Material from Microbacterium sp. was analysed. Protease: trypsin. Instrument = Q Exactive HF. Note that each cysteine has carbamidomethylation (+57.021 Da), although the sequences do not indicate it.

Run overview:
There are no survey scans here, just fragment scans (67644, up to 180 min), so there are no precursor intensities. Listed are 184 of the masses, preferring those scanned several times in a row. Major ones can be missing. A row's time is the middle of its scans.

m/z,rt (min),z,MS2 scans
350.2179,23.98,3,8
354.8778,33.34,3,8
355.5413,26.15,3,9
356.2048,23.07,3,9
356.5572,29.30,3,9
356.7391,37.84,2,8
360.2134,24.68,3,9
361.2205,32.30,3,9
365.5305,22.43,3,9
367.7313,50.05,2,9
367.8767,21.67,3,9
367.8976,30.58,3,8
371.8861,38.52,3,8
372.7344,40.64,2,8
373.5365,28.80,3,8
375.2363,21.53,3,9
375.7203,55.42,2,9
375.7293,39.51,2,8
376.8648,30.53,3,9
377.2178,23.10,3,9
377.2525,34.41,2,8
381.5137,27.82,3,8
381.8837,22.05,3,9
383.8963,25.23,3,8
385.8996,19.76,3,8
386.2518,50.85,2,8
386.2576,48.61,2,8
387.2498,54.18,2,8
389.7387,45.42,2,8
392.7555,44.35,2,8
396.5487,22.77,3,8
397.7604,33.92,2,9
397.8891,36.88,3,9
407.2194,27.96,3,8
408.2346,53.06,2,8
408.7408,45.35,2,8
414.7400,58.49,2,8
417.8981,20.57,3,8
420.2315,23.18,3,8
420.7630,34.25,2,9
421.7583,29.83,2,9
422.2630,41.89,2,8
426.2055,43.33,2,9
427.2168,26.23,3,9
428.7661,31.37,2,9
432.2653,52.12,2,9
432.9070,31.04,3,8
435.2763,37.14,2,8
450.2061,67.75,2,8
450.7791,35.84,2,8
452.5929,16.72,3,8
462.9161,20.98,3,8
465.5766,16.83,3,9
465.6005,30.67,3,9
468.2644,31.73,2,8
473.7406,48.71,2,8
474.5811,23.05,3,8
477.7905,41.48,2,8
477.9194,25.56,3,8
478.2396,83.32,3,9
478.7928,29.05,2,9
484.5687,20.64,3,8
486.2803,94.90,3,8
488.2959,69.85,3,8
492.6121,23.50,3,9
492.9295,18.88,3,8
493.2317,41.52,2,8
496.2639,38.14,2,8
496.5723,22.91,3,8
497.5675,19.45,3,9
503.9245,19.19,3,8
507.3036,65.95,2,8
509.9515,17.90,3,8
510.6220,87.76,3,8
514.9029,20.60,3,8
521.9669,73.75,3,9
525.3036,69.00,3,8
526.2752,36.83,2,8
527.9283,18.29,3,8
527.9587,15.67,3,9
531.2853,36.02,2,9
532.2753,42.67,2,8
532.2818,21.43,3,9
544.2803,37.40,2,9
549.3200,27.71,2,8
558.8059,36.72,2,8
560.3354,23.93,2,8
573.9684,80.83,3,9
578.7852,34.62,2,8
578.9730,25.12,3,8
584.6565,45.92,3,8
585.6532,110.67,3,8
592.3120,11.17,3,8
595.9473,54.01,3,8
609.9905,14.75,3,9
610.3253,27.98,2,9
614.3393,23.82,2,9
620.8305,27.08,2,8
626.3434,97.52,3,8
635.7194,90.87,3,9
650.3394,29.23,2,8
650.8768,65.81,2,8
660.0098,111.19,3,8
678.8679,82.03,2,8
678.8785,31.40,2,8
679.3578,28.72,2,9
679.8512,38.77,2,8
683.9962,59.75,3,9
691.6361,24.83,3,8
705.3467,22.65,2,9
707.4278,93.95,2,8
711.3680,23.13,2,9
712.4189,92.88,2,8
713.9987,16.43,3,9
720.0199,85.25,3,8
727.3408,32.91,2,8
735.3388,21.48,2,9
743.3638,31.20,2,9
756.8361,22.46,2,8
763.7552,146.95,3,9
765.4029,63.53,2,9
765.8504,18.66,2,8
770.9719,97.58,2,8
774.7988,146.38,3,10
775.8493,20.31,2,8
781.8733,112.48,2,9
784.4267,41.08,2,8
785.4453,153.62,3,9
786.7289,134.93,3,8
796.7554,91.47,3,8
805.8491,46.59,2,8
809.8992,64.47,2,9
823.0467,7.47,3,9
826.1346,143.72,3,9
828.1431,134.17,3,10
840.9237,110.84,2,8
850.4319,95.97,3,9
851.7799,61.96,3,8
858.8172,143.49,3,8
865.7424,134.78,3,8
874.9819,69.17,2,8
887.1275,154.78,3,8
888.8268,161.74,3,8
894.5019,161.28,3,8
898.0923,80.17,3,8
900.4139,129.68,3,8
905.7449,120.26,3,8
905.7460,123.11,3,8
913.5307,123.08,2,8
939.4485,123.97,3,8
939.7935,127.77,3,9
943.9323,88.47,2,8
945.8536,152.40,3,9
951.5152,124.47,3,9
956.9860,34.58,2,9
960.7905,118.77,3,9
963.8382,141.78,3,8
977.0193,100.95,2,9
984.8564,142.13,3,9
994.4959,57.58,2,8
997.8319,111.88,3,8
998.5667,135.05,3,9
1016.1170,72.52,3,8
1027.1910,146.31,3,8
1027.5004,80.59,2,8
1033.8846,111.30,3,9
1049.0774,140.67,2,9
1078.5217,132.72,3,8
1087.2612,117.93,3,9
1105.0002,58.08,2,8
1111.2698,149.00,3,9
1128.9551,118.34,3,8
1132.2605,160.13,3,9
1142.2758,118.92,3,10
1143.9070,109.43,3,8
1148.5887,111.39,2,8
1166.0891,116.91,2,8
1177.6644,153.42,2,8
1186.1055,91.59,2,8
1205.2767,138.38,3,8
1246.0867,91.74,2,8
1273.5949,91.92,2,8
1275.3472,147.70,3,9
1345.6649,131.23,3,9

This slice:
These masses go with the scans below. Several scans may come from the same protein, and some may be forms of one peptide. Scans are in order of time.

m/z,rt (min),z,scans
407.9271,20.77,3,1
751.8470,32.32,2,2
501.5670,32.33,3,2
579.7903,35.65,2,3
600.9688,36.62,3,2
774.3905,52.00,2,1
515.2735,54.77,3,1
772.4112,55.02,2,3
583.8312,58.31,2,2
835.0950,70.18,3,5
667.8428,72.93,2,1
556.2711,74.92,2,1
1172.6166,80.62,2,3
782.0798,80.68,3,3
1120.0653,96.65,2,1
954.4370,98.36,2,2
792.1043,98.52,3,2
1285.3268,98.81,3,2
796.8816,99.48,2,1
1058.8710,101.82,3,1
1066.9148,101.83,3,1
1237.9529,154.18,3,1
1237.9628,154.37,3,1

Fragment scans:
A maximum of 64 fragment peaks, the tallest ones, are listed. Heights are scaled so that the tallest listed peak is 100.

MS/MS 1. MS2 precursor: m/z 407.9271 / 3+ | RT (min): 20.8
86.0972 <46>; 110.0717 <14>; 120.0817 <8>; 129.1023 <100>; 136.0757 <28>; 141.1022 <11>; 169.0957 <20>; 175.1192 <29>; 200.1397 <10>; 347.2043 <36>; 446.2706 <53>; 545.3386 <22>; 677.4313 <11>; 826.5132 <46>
Sequence: VPAKPALVVATR [90%]
Interpreted peaks: L/I immonium at 86.0972, int PA-CO at 141.1022, int PA at 169.0957, y_1 at 175.1192, int AK at 200.1397, y_3 at 347.2043, y_4 at 446.2706, y_5 at 545.3386, b_7 at 677.4313, y_8 at 826.5132

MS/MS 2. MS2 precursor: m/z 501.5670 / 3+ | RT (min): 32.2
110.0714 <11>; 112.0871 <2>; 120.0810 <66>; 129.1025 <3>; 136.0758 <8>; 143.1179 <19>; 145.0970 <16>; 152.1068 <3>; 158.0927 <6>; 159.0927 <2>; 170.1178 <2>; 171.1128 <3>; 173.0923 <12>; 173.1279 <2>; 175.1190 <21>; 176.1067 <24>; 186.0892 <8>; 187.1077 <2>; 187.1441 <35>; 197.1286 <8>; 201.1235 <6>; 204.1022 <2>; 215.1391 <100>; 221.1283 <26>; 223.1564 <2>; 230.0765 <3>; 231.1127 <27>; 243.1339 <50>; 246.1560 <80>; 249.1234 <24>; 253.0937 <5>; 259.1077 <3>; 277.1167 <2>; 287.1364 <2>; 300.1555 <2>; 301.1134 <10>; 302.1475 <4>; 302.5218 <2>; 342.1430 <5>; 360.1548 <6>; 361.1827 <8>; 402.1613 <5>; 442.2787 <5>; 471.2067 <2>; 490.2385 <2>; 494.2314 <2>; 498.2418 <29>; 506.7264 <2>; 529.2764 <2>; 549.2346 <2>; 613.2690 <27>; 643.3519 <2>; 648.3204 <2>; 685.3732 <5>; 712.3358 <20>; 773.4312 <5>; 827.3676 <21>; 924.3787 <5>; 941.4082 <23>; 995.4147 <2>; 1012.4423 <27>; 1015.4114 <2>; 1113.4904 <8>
Sequence: LEFTANDVDHDAR [99%]
Protein: Septation protein SepH (sepH, A0ACD4BB07, Microbacterium maritypicum)
Interpreted peaks: H immonium at 110.0714, R-NH3 immonium at 112.0871, F immonium at 120.0810, int TA-CO at 145.0970, y_1-NH3 at 158.0927, int TA at 173.0923, y_1 at 175.1190, int AN at 186.0892, a_2 at 215.1391, int FT-CO at 221.1283, int ND at 230.0765, int FT-H2O at 231.1127, b_2 at 243.1339, y_2 at 246.1560, int FT at 249.1234, int DH at 253.0937, int EF-H2O at 259.1077, int EF at 277.1167, int TAN at 287.1364, int AND at 301.1134, y_3 at 361.1827, int TAND at 402.1613, y_8++ at 471.2067, y_4 at 498.2418, y_9++ at 506.7264, y_5 at 613.2690, y_6 at 712.3358, y_7 at 827.3676, y_8-NH3 at 924.3787, y_8 at 941.4082, y_9-NH3 at 995.4147, y_9 at 1012.4423, y_10 at 1113.4904

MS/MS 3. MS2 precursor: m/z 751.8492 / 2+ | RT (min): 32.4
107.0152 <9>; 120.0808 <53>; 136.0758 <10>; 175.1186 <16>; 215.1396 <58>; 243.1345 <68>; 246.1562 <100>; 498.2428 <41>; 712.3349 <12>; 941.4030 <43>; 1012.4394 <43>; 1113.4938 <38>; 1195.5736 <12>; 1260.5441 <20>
The same neutral mass as scan 2, at another charge and at about the same time. Shared peaks include scan 2's b_2, y_1, y_2, y_4, y_6, y_8, y_9 and y_10.
Sequence: LEFTANDVDHDAR [99%]
Protein: Septation protein SepH (sepH, A0ACD4BB07, Microbacterium maritypicum)
Interpreted peaks: F immonium at 120.0808, y_1 at 175.1186, a_2 at 215.1396, b_2 at 243.1345, y_2 at 246.1562, y_4 at 498.2428, y_6 at 712.3349, y_8 at 941.4030, y_9 at 1012.4394, y_10 at 1113.4938, y_11 at 1260.5441

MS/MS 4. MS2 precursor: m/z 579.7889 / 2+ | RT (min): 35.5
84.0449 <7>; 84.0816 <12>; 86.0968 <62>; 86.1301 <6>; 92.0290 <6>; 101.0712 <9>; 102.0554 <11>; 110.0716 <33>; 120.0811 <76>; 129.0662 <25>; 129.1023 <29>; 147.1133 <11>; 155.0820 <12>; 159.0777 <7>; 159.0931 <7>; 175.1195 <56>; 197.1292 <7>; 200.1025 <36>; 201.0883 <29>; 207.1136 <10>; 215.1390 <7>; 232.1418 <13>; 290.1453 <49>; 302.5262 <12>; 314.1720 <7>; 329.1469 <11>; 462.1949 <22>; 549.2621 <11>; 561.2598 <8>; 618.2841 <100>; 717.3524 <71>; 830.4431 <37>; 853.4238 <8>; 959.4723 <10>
Sequence: GAAELVGVGDDR [99%]
Interpreted peaks: E-H2O immonium at 84.0449, L/I immonium at 86.0968, a_2 at 101.0712, E immonium at 102.0554, b_2 at 129.0662, y_1 at 175.1195, b_3 at 200.1025, int AE at 201.0883, y_2 at 290.1453, int AEL at 314.1720, b_4 at 329.1469, y_4 at 462.1949, y_5 at 561.2598, y_6 at 618.2841, y_7 at 717.3524, y_8 at 830.4431, y_9 at 959.4723

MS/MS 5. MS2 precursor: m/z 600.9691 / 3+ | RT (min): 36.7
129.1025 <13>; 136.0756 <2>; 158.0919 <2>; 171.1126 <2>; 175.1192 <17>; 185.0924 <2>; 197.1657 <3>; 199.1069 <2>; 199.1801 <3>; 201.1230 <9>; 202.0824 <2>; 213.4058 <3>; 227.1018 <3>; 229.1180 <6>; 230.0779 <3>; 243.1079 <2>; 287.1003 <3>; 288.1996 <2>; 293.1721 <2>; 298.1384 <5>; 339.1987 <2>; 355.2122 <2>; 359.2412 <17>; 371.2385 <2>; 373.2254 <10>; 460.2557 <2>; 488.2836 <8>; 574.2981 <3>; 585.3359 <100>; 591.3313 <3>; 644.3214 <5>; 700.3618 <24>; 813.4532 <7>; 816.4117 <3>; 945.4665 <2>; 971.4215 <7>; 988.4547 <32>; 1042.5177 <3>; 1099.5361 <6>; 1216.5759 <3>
Sequence: KMLSNQGGGDIDPEALR [99%]
Interpreted peaks: y_1-NH3 at 158.0919, y_1 at 175.1192, int PE-CO at 199.1069, int LS at 201.1230, int SN at 202.0824, int PE at 227.1018, int DI at 229.1180, int GGD at 230.0779, int NQ at 243.1079, int GGGD at 287.1003, y_2 at 288.1996, y_5++ at 293.1721, int PEA at 298.1384, b_3-H2O at 355.2122, y_3 at 359.2412, b_3 at 373.2254, b_4 at 460.2557, y_4 at 488.2836, b_5 at 574.2981, y_5 at 585.3359, y_6 at 700.3618, y_7 at 813.4532, b_8 at 816.4117, b_10-NH3 at 971.4215, b_10 at 988.4547, y_10 at 1042.5177, y_11 at 1099.5361, b_12 at 1216.5759

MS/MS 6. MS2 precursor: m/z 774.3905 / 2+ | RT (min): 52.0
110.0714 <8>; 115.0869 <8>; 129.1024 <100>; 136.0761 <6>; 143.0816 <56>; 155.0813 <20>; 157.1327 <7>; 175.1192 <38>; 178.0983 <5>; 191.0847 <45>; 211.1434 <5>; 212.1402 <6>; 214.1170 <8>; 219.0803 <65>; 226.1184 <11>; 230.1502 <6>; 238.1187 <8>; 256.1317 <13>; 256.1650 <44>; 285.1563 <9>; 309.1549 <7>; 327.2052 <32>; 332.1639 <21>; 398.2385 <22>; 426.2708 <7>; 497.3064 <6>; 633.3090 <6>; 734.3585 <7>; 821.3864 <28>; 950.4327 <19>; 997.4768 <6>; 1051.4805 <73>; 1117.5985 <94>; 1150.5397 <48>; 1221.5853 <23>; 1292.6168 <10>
Sequence: AALAAVTESTGWQSR [90%]
Interpreted peaks: a_2 at 115.0869, b_2 at 143.0816, y_1 at 175.1192, b_3 at 256.1650, b_4 at 327.2052, b_5 at 398.2385, b_6 at 497.3064, y_5 at 633.3090, y_6 at 734.3585, y_7 at 821.3864, y_8 at 950.4327, y_9 at 1051.4805, y_10 at 1150.5397, y_11 at 1221.5853, y_12 at 1292.6168

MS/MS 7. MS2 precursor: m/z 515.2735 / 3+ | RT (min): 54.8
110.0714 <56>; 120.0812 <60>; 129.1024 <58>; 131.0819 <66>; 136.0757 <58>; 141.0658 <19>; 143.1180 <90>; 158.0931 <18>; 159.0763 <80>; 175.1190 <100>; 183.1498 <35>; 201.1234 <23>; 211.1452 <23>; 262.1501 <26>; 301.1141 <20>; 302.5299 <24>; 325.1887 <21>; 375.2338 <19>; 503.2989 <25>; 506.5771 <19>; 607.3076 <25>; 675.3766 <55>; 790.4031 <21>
Sequence: SALSPLNADATQLSR [99%]
Protein: Septation protein SepH (sepH, A0ACD4BB07, Microbacterium maritypicum)
Interpreted peaks: a_2 at 131.0819, b_2-H2O at 141.0658, y_1-NH3 at 158.0931, b_2 at 159.0763, y_1 at 175.1190, int PL-CO at 183.1498, int LS at 201.1234, int PL at 211.1452, y_2 at 262.1501, int NAD at 301.1141, int PLN at 325.1887, y_3 at 375.2338, y_6 at 675.3766, y_7 at 790.4031

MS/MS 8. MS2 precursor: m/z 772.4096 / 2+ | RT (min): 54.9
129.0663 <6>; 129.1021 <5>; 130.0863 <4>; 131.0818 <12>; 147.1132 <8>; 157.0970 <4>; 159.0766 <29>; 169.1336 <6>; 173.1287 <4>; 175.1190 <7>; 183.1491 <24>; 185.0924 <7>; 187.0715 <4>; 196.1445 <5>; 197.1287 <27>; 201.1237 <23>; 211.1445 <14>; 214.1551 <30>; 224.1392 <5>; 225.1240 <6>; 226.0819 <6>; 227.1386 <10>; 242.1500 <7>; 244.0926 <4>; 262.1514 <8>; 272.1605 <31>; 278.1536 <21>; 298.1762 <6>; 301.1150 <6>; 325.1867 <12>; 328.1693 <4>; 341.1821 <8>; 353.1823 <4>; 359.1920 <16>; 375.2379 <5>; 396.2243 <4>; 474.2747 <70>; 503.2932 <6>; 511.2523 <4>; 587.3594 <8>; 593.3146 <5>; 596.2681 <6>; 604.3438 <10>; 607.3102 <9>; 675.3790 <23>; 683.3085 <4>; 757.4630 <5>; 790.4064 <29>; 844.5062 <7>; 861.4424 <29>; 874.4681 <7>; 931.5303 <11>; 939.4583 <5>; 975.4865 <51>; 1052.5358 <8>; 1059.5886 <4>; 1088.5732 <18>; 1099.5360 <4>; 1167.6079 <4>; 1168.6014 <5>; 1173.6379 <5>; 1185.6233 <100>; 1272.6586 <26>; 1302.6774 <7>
Same neutral mass as scan 7, at another charge and at about the same time. Shared peaks include that scan's b_2, y_1, y_2, y_3, y_6 and y_7.
Sequence: SALSPLNADATQLSR [99%]
Protein: Septation protein SepH (sepH, A0ACD4BB07, Microbacterium maritypicum)
Interpreted peaks: a_2 at 131.0818, int SP-CO at 157.0970, b_2 at 159.0766, int LS-CO at 173.1287, y_1 at 175.1190, int PL-CO at 183.1491, int SP at 185.0924, int AD at 187.0715, int LS at 201.1237, int PL at 211.1445, y_2 at 262.1514, b_3 at 272.1605, int LSP at 298.1762, int NAD at 301.1150, int PLN at 325.1867, b_4-H2O at 341.1821, b_4 at 359.1920, y_3 at 375.2379, int PLNA at 396.2243, y_4 at 503.2932, int PLNAD at 511.2523, y_11++ at 593.3146, y_5 at 604.3438, y_6 at 675.3790, y_7 at 790.4064, y_8 at 861.4424, y_9 at 975.4865, y_10 at 1088.5732, y_11-H2O at 1167.6079, y_11-NH3 at 1168.6014, y_11 at 1185.6233, y_12 at 1272.6586
Likely also present: QIENQSSGIIPVMK/2 at m/z 772.41, with y_1 at 147.1132, b_2 at 242.1500, y_2 at 278.1536, y_4 at 474.2747, y_5 at 587.3594, y_7 at 757.4630, y_9 at 931.5303, y_10 at 1059.5886, y_11 at 1173.6379, y_12 at 1302.6774

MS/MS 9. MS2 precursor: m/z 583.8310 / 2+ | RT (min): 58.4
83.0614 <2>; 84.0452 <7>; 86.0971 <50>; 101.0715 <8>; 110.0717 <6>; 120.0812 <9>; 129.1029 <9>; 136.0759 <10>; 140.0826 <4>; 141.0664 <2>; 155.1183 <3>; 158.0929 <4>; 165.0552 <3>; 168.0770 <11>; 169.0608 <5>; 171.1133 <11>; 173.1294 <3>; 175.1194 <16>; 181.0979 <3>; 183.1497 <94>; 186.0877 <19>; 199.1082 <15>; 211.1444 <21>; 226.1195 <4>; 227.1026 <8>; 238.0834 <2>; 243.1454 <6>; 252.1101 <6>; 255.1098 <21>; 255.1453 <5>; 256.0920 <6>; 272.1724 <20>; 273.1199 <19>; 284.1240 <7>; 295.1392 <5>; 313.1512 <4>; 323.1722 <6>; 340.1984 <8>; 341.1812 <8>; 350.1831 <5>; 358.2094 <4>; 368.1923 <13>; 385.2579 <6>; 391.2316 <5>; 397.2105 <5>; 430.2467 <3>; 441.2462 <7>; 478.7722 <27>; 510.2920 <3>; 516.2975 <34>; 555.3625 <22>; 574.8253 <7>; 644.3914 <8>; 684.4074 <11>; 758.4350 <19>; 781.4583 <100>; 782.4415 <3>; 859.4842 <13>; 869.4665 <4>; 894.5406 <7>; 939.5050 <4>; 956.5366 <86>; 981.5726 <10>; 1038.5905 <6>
Sequence: QGSLPEGLIPR [99%]
Protein: Septation protein SepH (sepH, A0ACD4BB07, Microbacterium maritypicum)
Interpreted peaks: E-H2O immonium at 84.0452, L/I immonium at 86.0971, a_1 at 101.0715, a_2 at 158.0929, b_2-H2O at 168.0770, b_2-NH3 at 169.0608, int GL at 171.1133, y_1 at 175.1194, int LP-CO at 183.1497, b_2 at 186.0877, int PE-CO at 199.1082, int LP at 211.1444, int PE at 227.1026, b_3-H2O at 255.1098, y_2-NH3 at 255.1453, b_3-NH3 at 256.0920, y_2 at 272.1724, b_3 at 273.1199, int PEG at 284.1240, b_4-H2O at 368.1923, y_3 at 385.2579, y_7++ at 391.2316, int LPEG at 397.2105, int PEGLI at 510.2920, y_5 at 555.3625, p-H2O++ at 574.8253, y_6 at 684.4074, y_7 at 781.4583, y_8 at 894.5406, y_9 at 981.5726, y_10 at 1038.5905

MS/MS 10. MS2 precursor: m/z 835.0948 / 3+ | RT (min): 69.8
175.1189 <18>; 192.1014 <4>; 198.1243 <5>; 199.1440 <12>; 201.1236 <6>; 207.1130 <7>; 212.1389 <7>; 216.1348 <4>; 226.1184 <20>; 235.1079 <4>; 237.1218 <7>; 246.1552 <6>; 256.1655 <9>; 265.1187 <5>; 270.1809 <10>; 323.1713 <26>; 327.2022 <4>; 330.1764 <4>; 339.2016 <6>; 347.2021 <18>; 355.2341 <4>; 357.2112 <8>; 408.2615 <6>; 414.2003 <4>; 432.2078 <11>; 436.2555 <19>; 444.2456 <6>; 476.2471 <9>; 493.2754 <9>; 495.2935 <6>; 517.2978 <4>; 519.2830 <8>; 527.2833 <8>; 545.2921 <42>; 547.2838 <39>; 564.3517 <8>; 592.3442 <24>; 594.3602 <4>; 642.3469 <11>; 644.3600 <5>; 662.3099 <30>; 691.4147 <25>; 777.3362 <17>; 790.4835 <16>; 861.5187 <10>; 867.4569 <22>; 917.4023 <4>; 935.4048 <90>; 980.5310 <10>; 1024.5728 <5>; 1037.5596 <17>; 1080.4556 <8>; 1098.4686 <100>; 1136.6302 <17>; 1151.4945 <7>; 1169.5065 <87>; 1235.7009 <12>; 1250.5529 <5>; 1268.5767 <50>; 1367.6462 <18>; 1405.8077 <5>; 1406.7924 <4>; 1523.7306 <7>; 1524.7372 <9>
Sequence: TSKDLPPQIGVVVAYTGDDAETAR [99%]
Interpreted peaks: y_1 at 175.1189, int PQ-CO at 198.1243, int VV at 199.1440, int AY-CO at 207.1130, int SK at 216.1348, int PQ at 226.1184, int AY at 235.1079, int YT-CO at 237.1218, y_2 at 246.1552, int GVV at 256.1655, int YT at 265.1187, int IGV at 270.1809, int PPQ at 323.1713, y_3-NH3 at 330.1764, int PQI at 339.2016, y_3 at 347.2021, int GVVV at 355.2341, int KDL at 357.2112, b_4-H2O at 414.2003, b_4 at 432.2078, int LPPQ at 436.2555, int SKDL at 444.2456, y_4 at 476.2471, int PPQIG at 493.2754, int PQIGV at 495.2935, a_5 at 517.2978, b_10++ at 519.2830, b_5-H2O at 527.2833, b_5 at 545.2921, y_5 at 547.2838, int PPQIGV at 592.3442, int PQIGVV at 594.3602, b_6 at 642.3469, y_6 at 662.3099, y_7 at 777.3362, b_8 at 867.4569, y_9-H2O at 917.4023, y_9 at 935.4048, b_9 at 980.5310, b_10 at 1037.5596, y_10-H2O at 1080.4556, y_10 at 1098.4686, b_11 at 1136.6302, y_11-H2O at 1151.4945, y_11 at 1169.5065, b_12 at 1235.7009, y_12-H2O at 1250.5529, y_12 at 1268.5767, y_13 at 1367.6462, b_14 at 1405.8077, y_15 at 1523.7306, y_15 isotope at 1524.7372

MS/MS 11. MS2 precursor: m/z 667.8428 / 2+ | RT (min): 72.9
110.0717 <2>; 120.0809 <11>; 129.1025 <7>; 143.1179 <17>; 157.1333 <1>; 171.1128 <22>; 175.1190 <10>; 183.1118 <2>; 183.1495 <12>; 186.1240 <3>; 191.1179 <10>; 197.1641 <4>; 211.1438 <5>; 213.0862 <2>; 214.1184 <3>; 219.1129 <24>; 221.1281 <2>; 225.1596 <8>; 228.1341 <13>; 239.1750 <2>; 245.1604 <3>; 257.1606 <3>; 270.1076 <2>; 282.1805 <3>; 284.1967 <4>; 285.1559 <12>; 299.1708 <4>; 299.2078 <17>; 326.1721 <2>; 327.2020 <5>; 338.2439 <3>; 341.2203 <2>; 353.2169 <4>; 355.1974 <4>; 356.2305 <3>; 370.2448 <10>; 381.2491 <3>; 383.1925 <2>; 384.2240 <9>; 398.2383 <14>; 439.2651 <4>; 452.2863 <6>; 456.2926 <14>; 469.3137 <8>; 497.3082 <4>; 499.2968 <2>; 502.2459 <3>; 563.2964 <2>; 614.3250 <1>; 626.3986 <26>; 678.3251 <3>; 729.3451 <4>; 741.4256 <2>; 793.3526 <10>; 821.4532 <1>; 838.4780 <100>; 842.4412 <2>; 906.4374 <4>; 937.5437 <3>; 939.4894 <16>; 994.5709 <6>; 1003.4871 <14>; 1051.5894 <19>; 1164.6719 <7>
Sequence: FALPIDDM[+15.9949]LQR [99%]
Protein: Septation protein SepH (sepH, A0ACD4BB07, Microbacterium maritypicum)
Interpreted peaks: F immonium at 120.0809, y_1 at 175.1190, a_2 at 191.1179, b_2 at 219.1129, y_4-CH4SO at 499.2968, y_8++ at 502.2459, y_4 at 563.2964, y_5-CH4SO at 614.3250, y_5 at 678.3251, y_6 at 793.3526, y_7-CH4SO at 842.4412, y_7 at 906.4374, y_8-CH4SO at 939.4894, y_8 at 1003.4871
Likely also present: AVLGGVPDGIPLAR/2 at m/z 667.89, with b_2 at 171.1128, b_3 at 284.1967, b_4 at 341.2203, b_5 at 398.2383, y_4 at 456.2926, b_6 at 497.3082, y_6 at 626.3986, y_7 at 741.4256, y_8 at 838.4780, y_9 at 937.5437, y_10 at 994.5709, y_11 at 1051.5894, y_12 at 1164.6719

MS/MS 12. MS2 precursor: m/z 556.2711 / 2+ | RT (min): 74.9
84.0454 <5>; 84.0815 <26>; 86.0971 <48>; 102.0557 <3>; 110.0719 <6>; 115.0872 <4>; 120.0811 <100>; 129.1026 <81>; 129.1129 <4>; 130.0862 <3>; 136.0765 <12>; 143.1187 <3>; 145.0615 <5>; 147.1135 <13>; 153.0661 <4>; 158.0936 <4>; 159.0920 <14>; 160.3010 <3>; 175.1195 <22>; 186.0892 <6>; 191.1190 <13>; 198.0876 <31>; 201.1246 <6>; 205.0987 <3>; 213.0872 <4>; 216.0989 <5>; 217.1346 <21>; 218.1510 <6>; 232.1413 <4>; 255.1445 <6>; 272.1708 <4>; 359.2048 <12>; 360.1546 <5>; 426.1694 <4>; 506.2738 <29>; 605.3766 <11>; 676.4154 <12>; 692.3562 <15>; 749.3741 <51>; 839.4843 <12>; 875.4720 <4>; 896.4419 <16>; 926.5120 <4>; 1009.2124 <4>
Sequence: GSAFGWFSPR [99%]
Interpreted peaks: F immonium at 120.0811, R immonium at 129.1129, b_2 at 145.0615, y_1-NH3 at 158.0936, W immonium at 159.0920, y_1 at 175.1195, b_3-H2O at 198.0876, int FG at 205.0987, b_3 at 216.0989, y_2-NH3 at 255.1445, y_2 at 272.1708, y_3 at 359.2048, y_4 at 506.2738, y_5 at 692.3562, y_6 at 749.3741, y_7 at 896.4419

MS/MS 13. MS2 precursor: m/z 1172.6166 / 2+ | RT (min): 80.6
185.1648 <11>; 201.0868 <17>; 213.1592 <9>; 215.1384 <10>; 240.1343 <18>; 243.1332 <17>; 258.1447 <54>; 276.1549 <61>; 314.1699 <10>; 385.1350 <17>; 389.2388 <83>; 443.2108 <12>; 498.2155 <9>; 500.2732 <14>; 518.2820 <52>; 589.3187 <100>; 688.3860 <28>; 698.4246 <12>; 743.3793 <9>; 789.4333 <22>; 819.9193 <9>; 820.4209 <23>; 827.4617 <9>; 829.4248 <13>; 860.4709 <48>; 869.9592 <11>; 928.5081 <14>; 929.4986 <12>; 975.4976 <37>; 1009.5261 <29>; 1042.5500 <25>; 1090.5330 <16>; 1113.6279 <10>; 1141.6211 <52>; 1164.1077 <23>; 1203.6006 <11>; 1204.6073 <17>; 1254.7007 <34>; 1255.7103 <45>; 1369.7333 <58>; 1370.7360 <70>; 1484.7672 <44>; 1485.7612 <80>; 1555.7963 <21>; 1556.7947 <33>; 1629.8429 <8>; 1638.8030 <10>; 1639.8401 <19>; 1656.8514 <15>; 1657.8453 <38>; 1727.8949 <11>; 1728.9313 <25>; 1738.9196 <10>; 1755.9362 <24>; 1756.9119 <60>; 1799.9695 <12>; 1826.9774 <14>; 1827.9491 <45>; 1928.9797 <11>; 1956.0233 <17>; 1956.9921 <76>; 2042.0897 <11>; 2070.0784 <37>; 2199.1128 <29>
Sequence: VLDTLRETNVLDDATVAELEK [85%]; else VLETLRDTNVLDDATVAELEK [15%]
The fragments do not clearly separate these candidates.
Interpreted peaks (first sequence): a_2 at 185.1648, int AE at 201.0868, b_2 at 213.1592, int TL at 215.1384, int EL at 243.1332, y_2-H2O at 258.1447, y_2 at 276.1549, int AEL at 314.1699, y_3 at 389.2388, int VLDD at 443.2108, y_4-H2O at 500.2732, y_4 at 518.2820, y_5 at 589.3187, y_6 at 688.3860, b_6 at 698.4246, y_7 at 789.4333, b_15-H2O++ at 819.9193, b_15-NH3++ at 820.4209, b_7 at 827.4617, y_8 at 860.4709, b_8 at 928.5081, y_9 at 975.4976, b_9 at 1042.5500, y_10 at 1090.5330, a_10 at 1113.6279, b_10 at 1141.6211, p-NH3++ at 1164.1077, y_11 at 1203.6006, b_11 at 1254.7007, b_11 isotope at 1255.7103, b_12 at 1369.7333, b_12 isotope at 1370.7360, b_13 at 1484.7672, b_14 at 1555.7963, b_14 isotope at 1556.7947, b_15 at 1656.8514

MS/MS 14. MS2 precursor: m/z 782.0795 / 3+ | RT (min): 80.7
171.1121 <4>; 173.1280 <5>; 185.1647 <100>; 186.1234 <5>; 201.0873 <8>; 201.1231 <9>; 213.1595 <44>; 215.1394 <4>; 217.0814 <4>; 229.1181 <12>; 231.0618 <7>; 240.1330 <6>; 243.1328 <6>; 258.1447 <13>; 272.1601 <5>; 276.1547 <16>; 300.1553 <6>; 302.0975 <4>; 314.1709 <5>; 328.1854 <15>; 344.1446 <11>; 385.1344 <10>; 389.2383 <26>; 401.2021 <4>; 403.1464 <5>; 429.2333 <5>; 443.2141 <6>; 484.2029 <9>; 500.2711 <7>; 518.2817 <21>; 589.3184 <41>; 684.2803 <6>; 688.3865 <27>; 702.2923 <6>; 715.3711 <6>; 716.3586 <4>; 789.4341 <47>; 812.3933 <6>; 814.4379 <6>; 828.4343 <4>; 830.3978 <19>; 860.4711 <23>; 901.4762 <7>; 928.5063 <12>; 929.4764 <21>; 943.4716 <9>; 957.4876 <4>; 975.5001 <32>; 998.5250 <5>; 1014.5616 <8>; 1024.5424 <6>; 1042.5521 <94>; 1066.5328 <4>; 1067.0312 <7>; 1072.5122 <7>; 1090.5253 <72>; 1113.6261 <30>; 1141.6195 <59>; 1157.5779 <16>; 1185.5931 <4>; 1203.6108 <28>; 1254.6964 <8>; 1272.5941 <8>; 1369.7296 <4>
Same neutral mass as scan 13, at another charge and at about the same time. The peaks in common include scan 13's y_4, y_5, y_6, y_7, y_8, y_9, y_10 and y_11.
Sequence: VLDTLRETNVLDDATVAELEK [98%]
Interpreted peaks: int VA at 171.1121, int TV-CO at 173.1280, a_2 at 185.1647, int AE at 201.0873, int TV at 201.1231, b_2 at 213.1595, int TL at 215.1394, int DT at 217.0814, int LD at 229.1181, int DD at 231.0618, int EL at 243.1328, y_2-H2O at 258.1447, int ATV at 272.1601, y_2 at 276.1547, int VAE at 300.1553, int DDA at 302.0975, int AEL at 314.1709, b_3 at 328.1854, int LDD at 344.1446, y_3 at 389.2383, int TVAE at 401.2021, int DDAT at 403.1464, b_4 at 429.2333, int VLDD at 443.2141, y_4-H2O at 500.2711, y_4 at 518.2817, y_5 at 589.3184, y_6 at 688.3865, y_7 at 789.4341, y_8 at 860.4711, b_8 at 928.5063, y_9-H2O at 957.4876, y_9 at 975.5001, a_9 at 1014.5616, b_9-H2O at 1024.5424, b_9 at 1042.5521, y_19++ at 1066.5328, y_19++ isotope at 1067.0312, y_10-H2O at 1072.5122, y_10 at 1090.5253, a_10 at 1113.6261, b_10 at 1141.6195, y_11-H2O at 1185.5931, y_11 at 1203.6108, b_11 at 1254.6964, b_12 at 1369.7296

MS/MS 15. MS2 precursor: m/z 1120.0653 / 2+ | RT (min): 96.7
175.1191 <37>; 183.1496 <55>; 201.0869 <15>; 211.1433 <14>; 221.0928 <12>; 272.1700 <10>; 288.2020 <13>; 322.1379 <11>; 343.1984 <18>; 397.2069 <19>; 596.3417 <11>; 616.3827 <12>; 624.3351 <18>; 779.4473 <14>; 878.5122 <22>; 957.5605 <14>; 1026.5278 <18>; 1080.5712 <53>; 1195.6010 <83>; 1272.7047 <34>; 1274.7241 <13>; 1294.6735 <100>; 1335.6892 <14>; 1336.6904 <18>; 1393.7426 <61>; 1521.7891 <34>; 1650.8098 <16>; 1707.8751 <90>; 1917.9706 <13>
Sequence: GYTPIGEQVVDSDVYSQLLR [99%]
Protein: Amino-acid N-acetyltransferase (NMQ05_15685, A0ACD4B4W9, Microbacterium maritypicum)
Interpreted peaks: y_1 at 175.1191, int PI-CO at 183.1496, int PI at 211.1433, b_2 at 221.0928, y_2 at 288.2020, b_3 at 322.1379, int PIGE at 397.2069, y_5 at 616.3827, int PIGEQV at 624.3351, y_6 at 779.4473, y_7 at 878.5122, b_10-H2O at 1026.5278, y_9 at 1080.5712, y_10 at 1195.6010, y_11 at 1294.6735, y_12 at 1393.7426, y_13 at 1521.7891, y_14 at 1650.8098, y_15 at 1707.8751, y_17 at 1917.9706

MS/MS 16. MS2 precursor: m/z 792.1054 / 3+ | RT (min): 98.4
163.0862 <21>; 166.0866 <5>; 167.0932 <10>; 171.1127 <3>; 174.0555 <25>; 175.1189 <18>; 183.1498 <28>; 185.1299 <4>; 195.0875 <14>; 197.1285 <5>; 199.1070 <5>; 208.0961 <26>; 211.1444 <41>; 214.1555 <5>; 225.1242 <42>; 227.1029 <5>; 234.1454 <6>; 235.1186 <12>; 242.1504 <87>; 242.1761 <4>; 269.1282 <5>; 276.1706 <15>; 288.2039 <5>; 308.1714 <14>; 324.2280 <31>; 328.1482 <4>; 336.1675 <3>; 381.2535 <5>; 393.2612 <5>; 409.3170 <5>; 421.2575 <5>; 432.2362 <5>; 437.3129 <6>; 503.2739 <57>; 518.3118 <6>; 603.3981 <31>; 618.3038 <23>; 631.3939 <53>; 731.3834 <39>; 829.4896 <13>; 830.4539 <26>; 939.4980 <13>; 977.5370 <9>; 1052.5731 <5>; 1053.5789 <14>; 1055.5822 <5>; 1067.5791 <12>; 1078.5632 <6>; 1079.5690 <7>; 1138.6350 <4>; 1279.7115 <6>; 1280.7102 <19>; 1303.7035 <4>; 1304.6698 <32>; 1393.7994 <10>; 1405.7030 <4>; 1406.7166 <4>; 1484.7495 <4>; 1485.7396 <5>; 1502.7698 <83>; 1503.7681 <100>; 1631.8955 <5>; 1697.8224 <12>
Sequence: IQPLLIGHPTPETFVIDAWAR [99%]
Interpreted peaks: int GH-CO at 167.0932, int IG at 171.1127, y_1 at 175.1189, int PL-CO at 183.1498, int GH at 195.0875, int PT at 199.1070, int PL at 211.1444, a_2 at 214.1555, b_2-NH3 at 225.1242, int PE at 227.1029, int HP at 235.1186, b_2 at 242.1504, int IGH at 308.1714, int PLL at 324.2280, int TPE at 328.1482, int HPT at 336.1675, int LIGH at 421.2575, y_3 at 432.2362, int PLLI at 437.3129, y_4 at 503.2739, y_5 at 618.3038, int PLLIGH at 631.3939, y_6 at 731.3834, y_7 at 830.4539, y_8 at 977.5370, y_9 at 1078.5632, y_9 isotope at 1079.5690, b_12-NH3 at 1279.7115, y_11 at 1304.6698, y_12 at 1405.7030, y_12 isotope at 1406.7166, y_13-H2O at 1484.7495, y_13-NH3 at 1485.7396, y_13 at 1502.7698, y_13 isotope at 1503.7681

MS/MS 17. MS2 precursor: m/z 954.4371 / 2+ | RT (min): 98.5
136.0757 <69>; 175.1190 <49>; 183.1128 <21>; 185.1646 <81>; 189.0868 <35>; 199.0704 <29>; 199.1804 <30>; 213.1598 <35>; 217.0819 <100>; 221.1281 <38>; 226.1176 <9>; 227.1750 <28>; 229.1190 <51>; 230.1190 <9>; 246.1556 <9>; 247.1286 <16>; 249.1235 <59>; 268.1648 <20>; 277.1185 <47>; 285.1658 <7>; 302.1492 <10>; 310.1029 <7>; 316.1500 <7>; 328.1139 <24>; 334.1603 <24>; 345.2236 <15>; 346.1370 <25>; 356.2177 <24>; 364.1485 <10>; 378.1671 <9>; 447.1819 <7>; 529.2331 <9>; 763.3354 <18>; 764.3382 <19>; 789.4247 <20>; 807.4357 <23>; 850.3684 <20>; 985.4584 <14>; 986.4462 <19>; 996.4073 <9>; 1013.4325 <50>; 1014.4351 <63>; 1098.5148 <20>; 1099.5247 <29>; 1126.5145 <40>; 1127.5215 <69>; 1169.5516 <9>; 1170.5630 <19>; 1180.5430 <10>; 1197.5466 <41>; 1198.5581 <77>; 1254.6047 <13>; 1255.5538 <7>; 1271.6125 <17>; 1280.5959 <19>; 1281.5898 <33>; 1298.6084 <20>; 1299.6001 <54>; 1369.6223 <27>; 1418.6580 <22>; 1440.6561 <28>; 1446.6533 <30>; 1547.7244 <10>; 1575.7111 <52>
Sequence: QRDEYASYLATFESEV [99%]
Interpreted peaks: Y immonium at 136.0757, y_2-H2O at 229.1190, y_2 at 247.1286, b_2 at 285.1658, y_3-H2O at 316.1500, y_3 at 334.1603, int EYA-H2O at 346.1370, int EYA at 364.1485, int TFE at 378.1671, b_4 at 529.2331, b_6 at 763.3354, y_7-H2O at 764.3382, b_7 at 850.3684, b_8-NH3 at 996.4073, b_8 at 1013.4325, b_8 isotope at 1014.4351, a_9 at 1098.5148, b_9 at 1126.5145, y_10-H2O at 1127.5215, a_10 at 1169.5516, b_10 at 1197.5466, y_11-H2O at 1198.5581, b_11-H2O at 1280.5959, b_11 at 1298.6084

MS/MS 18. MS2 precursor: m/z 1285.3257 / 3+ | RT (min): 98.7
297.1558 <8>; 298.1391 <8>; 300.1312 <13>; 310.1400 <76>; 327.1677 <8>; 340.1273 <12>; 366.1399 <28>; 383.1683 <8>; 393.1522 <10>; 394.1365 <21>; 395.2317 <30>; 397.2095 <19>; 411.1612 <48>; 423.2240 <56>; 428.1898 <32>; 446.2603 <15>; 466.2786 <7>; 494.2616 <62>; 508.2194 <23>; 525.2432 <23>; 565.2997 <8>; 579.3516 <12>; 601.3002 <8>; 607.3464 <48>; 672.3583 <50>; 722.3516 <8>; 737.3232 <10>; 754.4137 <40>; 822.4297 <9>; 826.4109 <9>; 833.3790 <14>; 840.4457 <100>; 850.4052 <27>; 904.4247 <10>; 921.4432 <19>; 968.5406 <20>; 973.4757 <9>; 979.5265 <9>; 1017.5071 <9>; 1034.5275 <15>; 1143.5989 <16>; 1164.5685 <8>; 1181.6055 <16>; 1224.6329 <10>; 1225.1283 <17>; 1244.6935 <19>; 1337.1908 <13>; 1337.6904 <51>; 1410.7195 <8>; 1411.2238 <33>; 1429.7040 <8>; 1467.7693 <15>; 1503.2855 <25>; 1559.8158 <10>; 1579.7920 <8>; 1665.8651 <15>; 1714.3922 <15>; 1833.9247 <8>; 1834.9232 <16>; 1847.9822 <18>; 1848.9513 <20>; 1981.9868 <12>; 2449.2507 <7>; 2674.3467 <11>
Sequence: AQGGNPPDIAIFPQPGLFADFANRDYLKPAPEAVEK [90%]
Interpreted peaks: int APE at 298.1391, int PPD at 310.1400, int PDIA at 397.2095, b_5-NH3 at 411.1612, int PPDI at 423.2240, b_5 at 428.1898, y_4 at 446.2603, int PPDIA at 494.2616, b_6-NH3 at 508.2194, b_6 at 525.2432, int PAPEAV at 565.2997, int PGLFAD at 601.3002, int PPDIAI at 607.3464, y_6 at 672.3583, b_8 at 737.3232, y_8-H2O at 822.4297, b_9-NH3 at 833.3790, y_8 at 840.4457, b_9 at 850.4052, b_10-NH3 at 904.4247, b_10 at 921.4432, y_9 at 968.5406, b_11 at 1034.5275, b_12-NH3 at 1164.5685, b_12 at 1181.6055, y_22++ at 1224.6329, y_22++ isotope at 1225.1283, y_11 at 1244.6935, y_24++ at 1337.1908, y_25++ at 1410.7195, y_16 at 1847.9822

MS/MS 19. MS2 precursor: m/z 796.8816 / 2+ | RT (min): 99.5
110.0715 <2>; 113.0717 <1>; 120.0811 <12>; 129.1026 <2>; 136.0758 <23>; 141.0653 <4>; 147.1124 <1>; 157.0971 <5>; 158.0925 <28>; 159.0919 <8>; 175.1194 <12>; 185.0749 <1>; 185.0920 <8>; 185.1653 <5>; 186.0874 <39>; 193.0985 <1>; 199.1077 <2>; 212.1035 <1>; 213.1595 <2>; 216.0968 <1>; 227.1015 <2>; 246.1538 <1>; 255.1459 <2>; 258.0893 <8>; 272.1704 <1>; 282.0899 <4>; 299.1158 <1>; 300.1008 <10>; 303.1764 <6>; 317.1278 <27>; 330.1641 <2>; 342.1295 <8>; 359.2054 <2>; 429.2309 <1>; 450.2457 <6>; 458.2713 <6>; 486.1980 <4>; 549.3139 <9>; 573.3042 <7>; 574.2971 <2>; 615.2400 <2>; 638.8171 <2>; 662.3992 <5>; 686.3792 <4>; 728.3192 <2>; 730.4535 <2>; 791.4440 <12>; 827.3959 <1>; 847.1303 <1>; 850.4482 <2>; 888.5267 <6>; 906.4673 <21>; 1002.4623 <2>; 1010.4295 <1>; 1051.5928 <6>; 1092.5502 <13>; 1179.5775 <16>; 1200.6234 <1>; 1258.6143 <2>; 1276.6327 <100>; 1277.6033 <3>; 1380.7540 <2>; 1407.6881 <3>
Sequence: NAMPSWDEIVFGAR [99%]
Protein: Septation protein SepH (sepH, A0ACD4BB07, Microbacterium maritypicum)
Interpreted peaks: F immonium at 120.0811, int PS-CO at 157.0971, a_2 at 158.0925, W immonium at 159.0919, y_1 at 175.1194, int PS at 185.0920, b_2 at 186.0874, y_2 at 246.1538, b_3-H2O at 299.1158, b_3-NH3 at 300.1008, y_3 at 303.1764, b_3 at 317.1278, y_4 at 450.2457, int PSWD at 486.1980, y_5 at 549.3139, int PSWDE at 615.2400, y_11++ at 638.8171, y_6 at 662.3992, y_7 at 791.4440, y_8 at 906.4673, y_9 at 1092.5502, y_10 at 1179.5775, y_11-H2O at 1258.6143, y_11 at 1276.6327
Likely also present: VLTDLYGTPVFVLR/2 at m/z 796.96, with b_2 at 213.1595, b_4 at 429.2309, y_8 at 888.5267, y_9 at 1051.5928, y_12 at 1380.7540

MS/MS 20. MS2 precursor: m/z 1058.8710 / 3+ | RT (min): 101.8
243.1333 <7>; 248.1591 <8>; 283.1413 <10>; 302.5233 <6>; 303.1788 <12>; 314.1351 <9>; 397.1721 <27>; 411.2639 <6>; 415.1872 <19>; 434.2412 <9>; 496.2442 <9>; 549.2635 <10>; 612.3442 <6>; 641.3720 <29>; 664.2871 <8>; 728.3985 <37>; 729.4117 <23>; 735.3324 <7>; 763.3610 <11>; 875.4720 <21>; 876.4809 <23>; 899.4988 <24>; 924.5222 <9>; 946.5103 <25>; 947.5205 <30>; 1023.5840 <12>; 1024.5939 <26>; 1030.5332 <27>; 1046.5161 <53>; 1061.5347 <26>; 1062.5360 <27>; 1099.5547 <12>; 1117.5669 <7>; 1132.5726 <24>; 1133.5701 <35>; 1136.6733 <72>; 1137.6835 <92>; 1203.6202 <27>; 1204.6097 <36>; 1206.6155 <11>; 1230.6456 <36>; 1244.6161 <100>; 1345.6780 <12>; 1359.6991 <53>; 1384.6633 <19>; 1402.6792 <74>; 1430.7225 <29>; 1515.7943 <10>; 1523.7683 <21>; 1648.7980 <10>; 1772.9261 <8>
Sequence: RVGEAVSSLMSIEAQTIGTPTPSVVDDWTK [99%]
Interpreted peaks: int IE at 243.1333, y_2 at 248.1591, y_3 at 434.2412, b_5-NH3 at 496.2442, y_4 at 549.2635, b_6 at 612.3442, y_5 at 664.2871, y_6 at 763.3610, b_9 at 899.4988, b_10 at 1030.5332, y_9 at 1046.5161, b_11-H2O at 1099.5547, b_11 at 1117.5669, b_24++ at 1206.6155, b_12 at 1230.6456, y_11 at 1244.6161, y_12 at 1345.6780, b_13 at 1359.6991, y_13-H2O at 1384.6633, y_13 at 1402.6792, b_14 at 1430.7225, y_14 at 1515.7943, b_17 at 1772.9261

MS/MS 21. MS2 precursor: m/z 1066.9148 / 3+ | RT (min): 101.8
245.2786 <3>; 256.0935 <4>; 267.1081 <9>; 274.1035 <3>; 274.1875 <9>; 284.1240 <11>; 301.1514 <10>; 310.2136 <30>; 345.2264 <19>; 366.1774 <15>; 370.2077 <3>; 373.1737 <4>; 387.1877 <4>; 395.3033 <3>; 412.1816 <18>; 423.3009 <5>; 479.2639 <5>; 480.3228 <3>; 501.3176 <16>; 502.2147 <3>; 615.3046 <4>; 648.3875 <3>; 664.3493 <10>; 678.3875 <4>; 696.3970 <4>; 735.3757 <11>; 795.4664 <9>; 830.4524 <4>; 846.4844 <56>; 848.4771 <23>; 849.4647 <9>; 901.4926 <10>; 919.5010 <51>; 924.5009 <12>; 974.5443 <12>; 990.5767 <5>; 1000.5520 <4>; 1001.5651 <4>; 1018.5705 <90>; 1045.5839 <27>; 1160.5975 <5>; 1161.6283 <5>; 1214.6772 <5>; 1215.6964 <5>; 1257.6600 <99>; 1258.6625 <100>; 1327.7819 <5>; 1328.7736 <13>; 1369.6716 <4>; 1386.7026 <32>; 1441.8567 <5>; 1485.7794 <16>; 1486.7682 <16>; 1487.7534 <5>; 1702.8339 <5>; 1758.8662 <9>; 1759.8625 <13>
Sequence: EHVIGQALAVPVLIGSEVEPDAQPTFGVAVR [99%]
Protein: Septation protein SepH (sepH, A0ACD4BB07, Microbacterium maritypicum)
Interpreted peaks: int GSE-H2O at 256.0935, b_2 at 267.1081, int GSE at 274.1035, y_2 at 274.1875, int PDA at 284.1240, int PVL at 310.2136, y_3 at 345.2264, b_3 at 366.1774, int IGQA at 370.2077, int GSEV at 373.1737, int IGSE at 387.1877, int PDAQ at 412.1816, int PVLI at 423.3009, b_4 at 479.2639, int PVLIG at 480.3228, y_5 at 501.3176, y_6 at 648.3875, b_6 at 664.3493, b_7 at 735.3757, b_8-H2O at 830.4524, y_8 at 846.4844, b_8 at 848.4771, b_9-H2O at 901.4926, b_9 at 919.5010, y_9 at 974.5443, a_10 at 990.5767, b_10-H2O at 1000.5520, b_10 at 1018.5705, y_10 at 1045.5839, y_11 at 1160.5975, b_12 at 1214.6772, y_12 at 1257.6600, y_12 isotope at 1258.6625, b_13 at 1327.7819, y_13-NH3 at 1369.6716, y_13 at 1386.7026, y_14 at 1485.7794, y_17 at 1758.8662, y_17 isotope at 1759.8625

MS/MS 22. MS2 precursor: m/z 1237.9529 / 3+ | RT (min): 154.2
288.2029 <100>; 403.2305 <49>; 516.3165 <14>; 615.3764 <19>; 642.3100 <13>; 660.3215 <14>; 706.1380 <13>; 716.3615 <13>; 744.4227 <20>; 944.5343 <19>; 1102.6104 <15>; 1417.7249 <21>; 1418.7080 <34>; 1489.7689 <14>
Sequence: TGTDATLITYGAMVSTALQAADAAADEGTSLEVIDLR [90%]
Interpreted peaks: y_2 at 288.2029, y_3 at 403.2305, y_4 at 516.3165, y_5 at 615.3764, b_7-H2O at 642.3100, b_7 at 660.3215, y_6 at 744.4227, y_8 at 944.5343, y_10 at 1102.6104, y_13 at 1417.7249

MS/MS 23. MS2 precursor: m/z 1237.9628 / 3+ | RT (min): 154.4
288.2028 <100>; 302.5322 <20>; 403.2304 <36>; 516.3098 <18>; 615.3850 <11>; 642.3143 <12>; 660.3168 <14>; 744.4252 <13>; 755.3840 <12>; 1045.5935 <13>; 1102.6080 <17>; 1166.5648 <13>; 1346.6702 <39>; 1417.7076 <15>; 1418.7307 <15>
The same precursor as scan 22 and at about the same time. The peaks in common include that scan's b_7, y_2, y_3, y_4, y_5, y_6, y_10 and y_13.
Sequence: TGTDATLITYGAMVSTALQAADAAADEGTSLEVIDLR [90%]
Interpreted peaks: y_2 at 288.2028, y_3 at 403.2304, y_4 at 516.3098, y_5 at 615.3850, b_7-H2O at 642.3143, b_7 at 660.3168, y_6 at 744.4252, b_8-H2O at 755.3840, y_9 at 1045.5935, y_10 at 1102.6080, y_12 at 1346.6702, y_13 at 1417.7076

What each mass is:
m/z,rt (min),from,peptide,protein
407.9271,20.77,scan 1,VPAKPALVVATR,-
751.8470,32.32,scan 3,LEFTANDVDHDAR,sepH
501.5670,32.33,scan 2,LEFTANDVDHDAR,sepH
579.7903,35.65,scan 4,GAAELVGVGDDR,-
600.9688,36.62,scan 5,KMLSNQGGGDIDPEALR,-
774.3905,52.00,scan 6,AALAAVTESTGWQSR,-
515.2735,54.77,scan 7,SALSPLNADATQLSR,sepH
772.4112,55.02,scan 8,SALSPLNADATQLSR,sepH
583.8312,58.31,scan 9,QGSLPEGLIPR,sepH
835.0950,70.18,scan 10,TSKDLPPQIGVVVAYTGDDAETAR,-
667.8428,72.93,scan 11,FALPIDDM[+15.9949]LQR,sepH
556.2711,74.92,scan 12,GSAFGWFSPR,-
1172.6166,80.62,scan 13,VLDTLRETNVLDDATVAELEK,-
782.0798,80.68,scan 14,VLDTLRETNVLDDATVAELEK,-
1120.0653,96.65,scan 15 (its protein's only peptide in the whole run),GYTPIGEQVVDSDVYSQLLR,Amino-acid N-acetyltransferase (A0ACD4B4W9) (rests on one peptide)
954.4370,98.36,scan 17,QRDEYASYLATFESEV,-
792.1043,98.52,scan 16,IQPLLIGHPTPETFVIDAWAR,-
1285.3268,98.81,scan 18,AQGGNPPDIAIFPQPGLFADFANRDYLKPAPEAVEK,-
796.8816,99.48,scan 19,NAMPSWDEIVFGAR,sepH
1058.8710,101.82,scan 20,RVGEAVSSLMSIEAQTIGTPTPSVVDDWTK,-
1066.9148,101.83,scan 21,EHVIGQALAVPVLIGSEVEPDAQPTFGVAVR,sepH
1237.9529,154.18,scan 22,TGTDATLITYGAMVSTALQAADAAADEGTSLEVIDLR,-
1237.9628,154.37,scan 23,TGTDATLITYGAMVSTALQAADAAADEGTSLEVIDLR,-

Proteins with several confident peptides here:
- Scans 2, 3, 7, 8, 9, 11, 19 and 21: 6 peptides of Septation protein SepH (sepH, A0ACD4BB07, Microbacterium maritypicum). These scans cover residues 24-34, 93-123, 149-161, 169-194 and 333-346 of its 349 residues.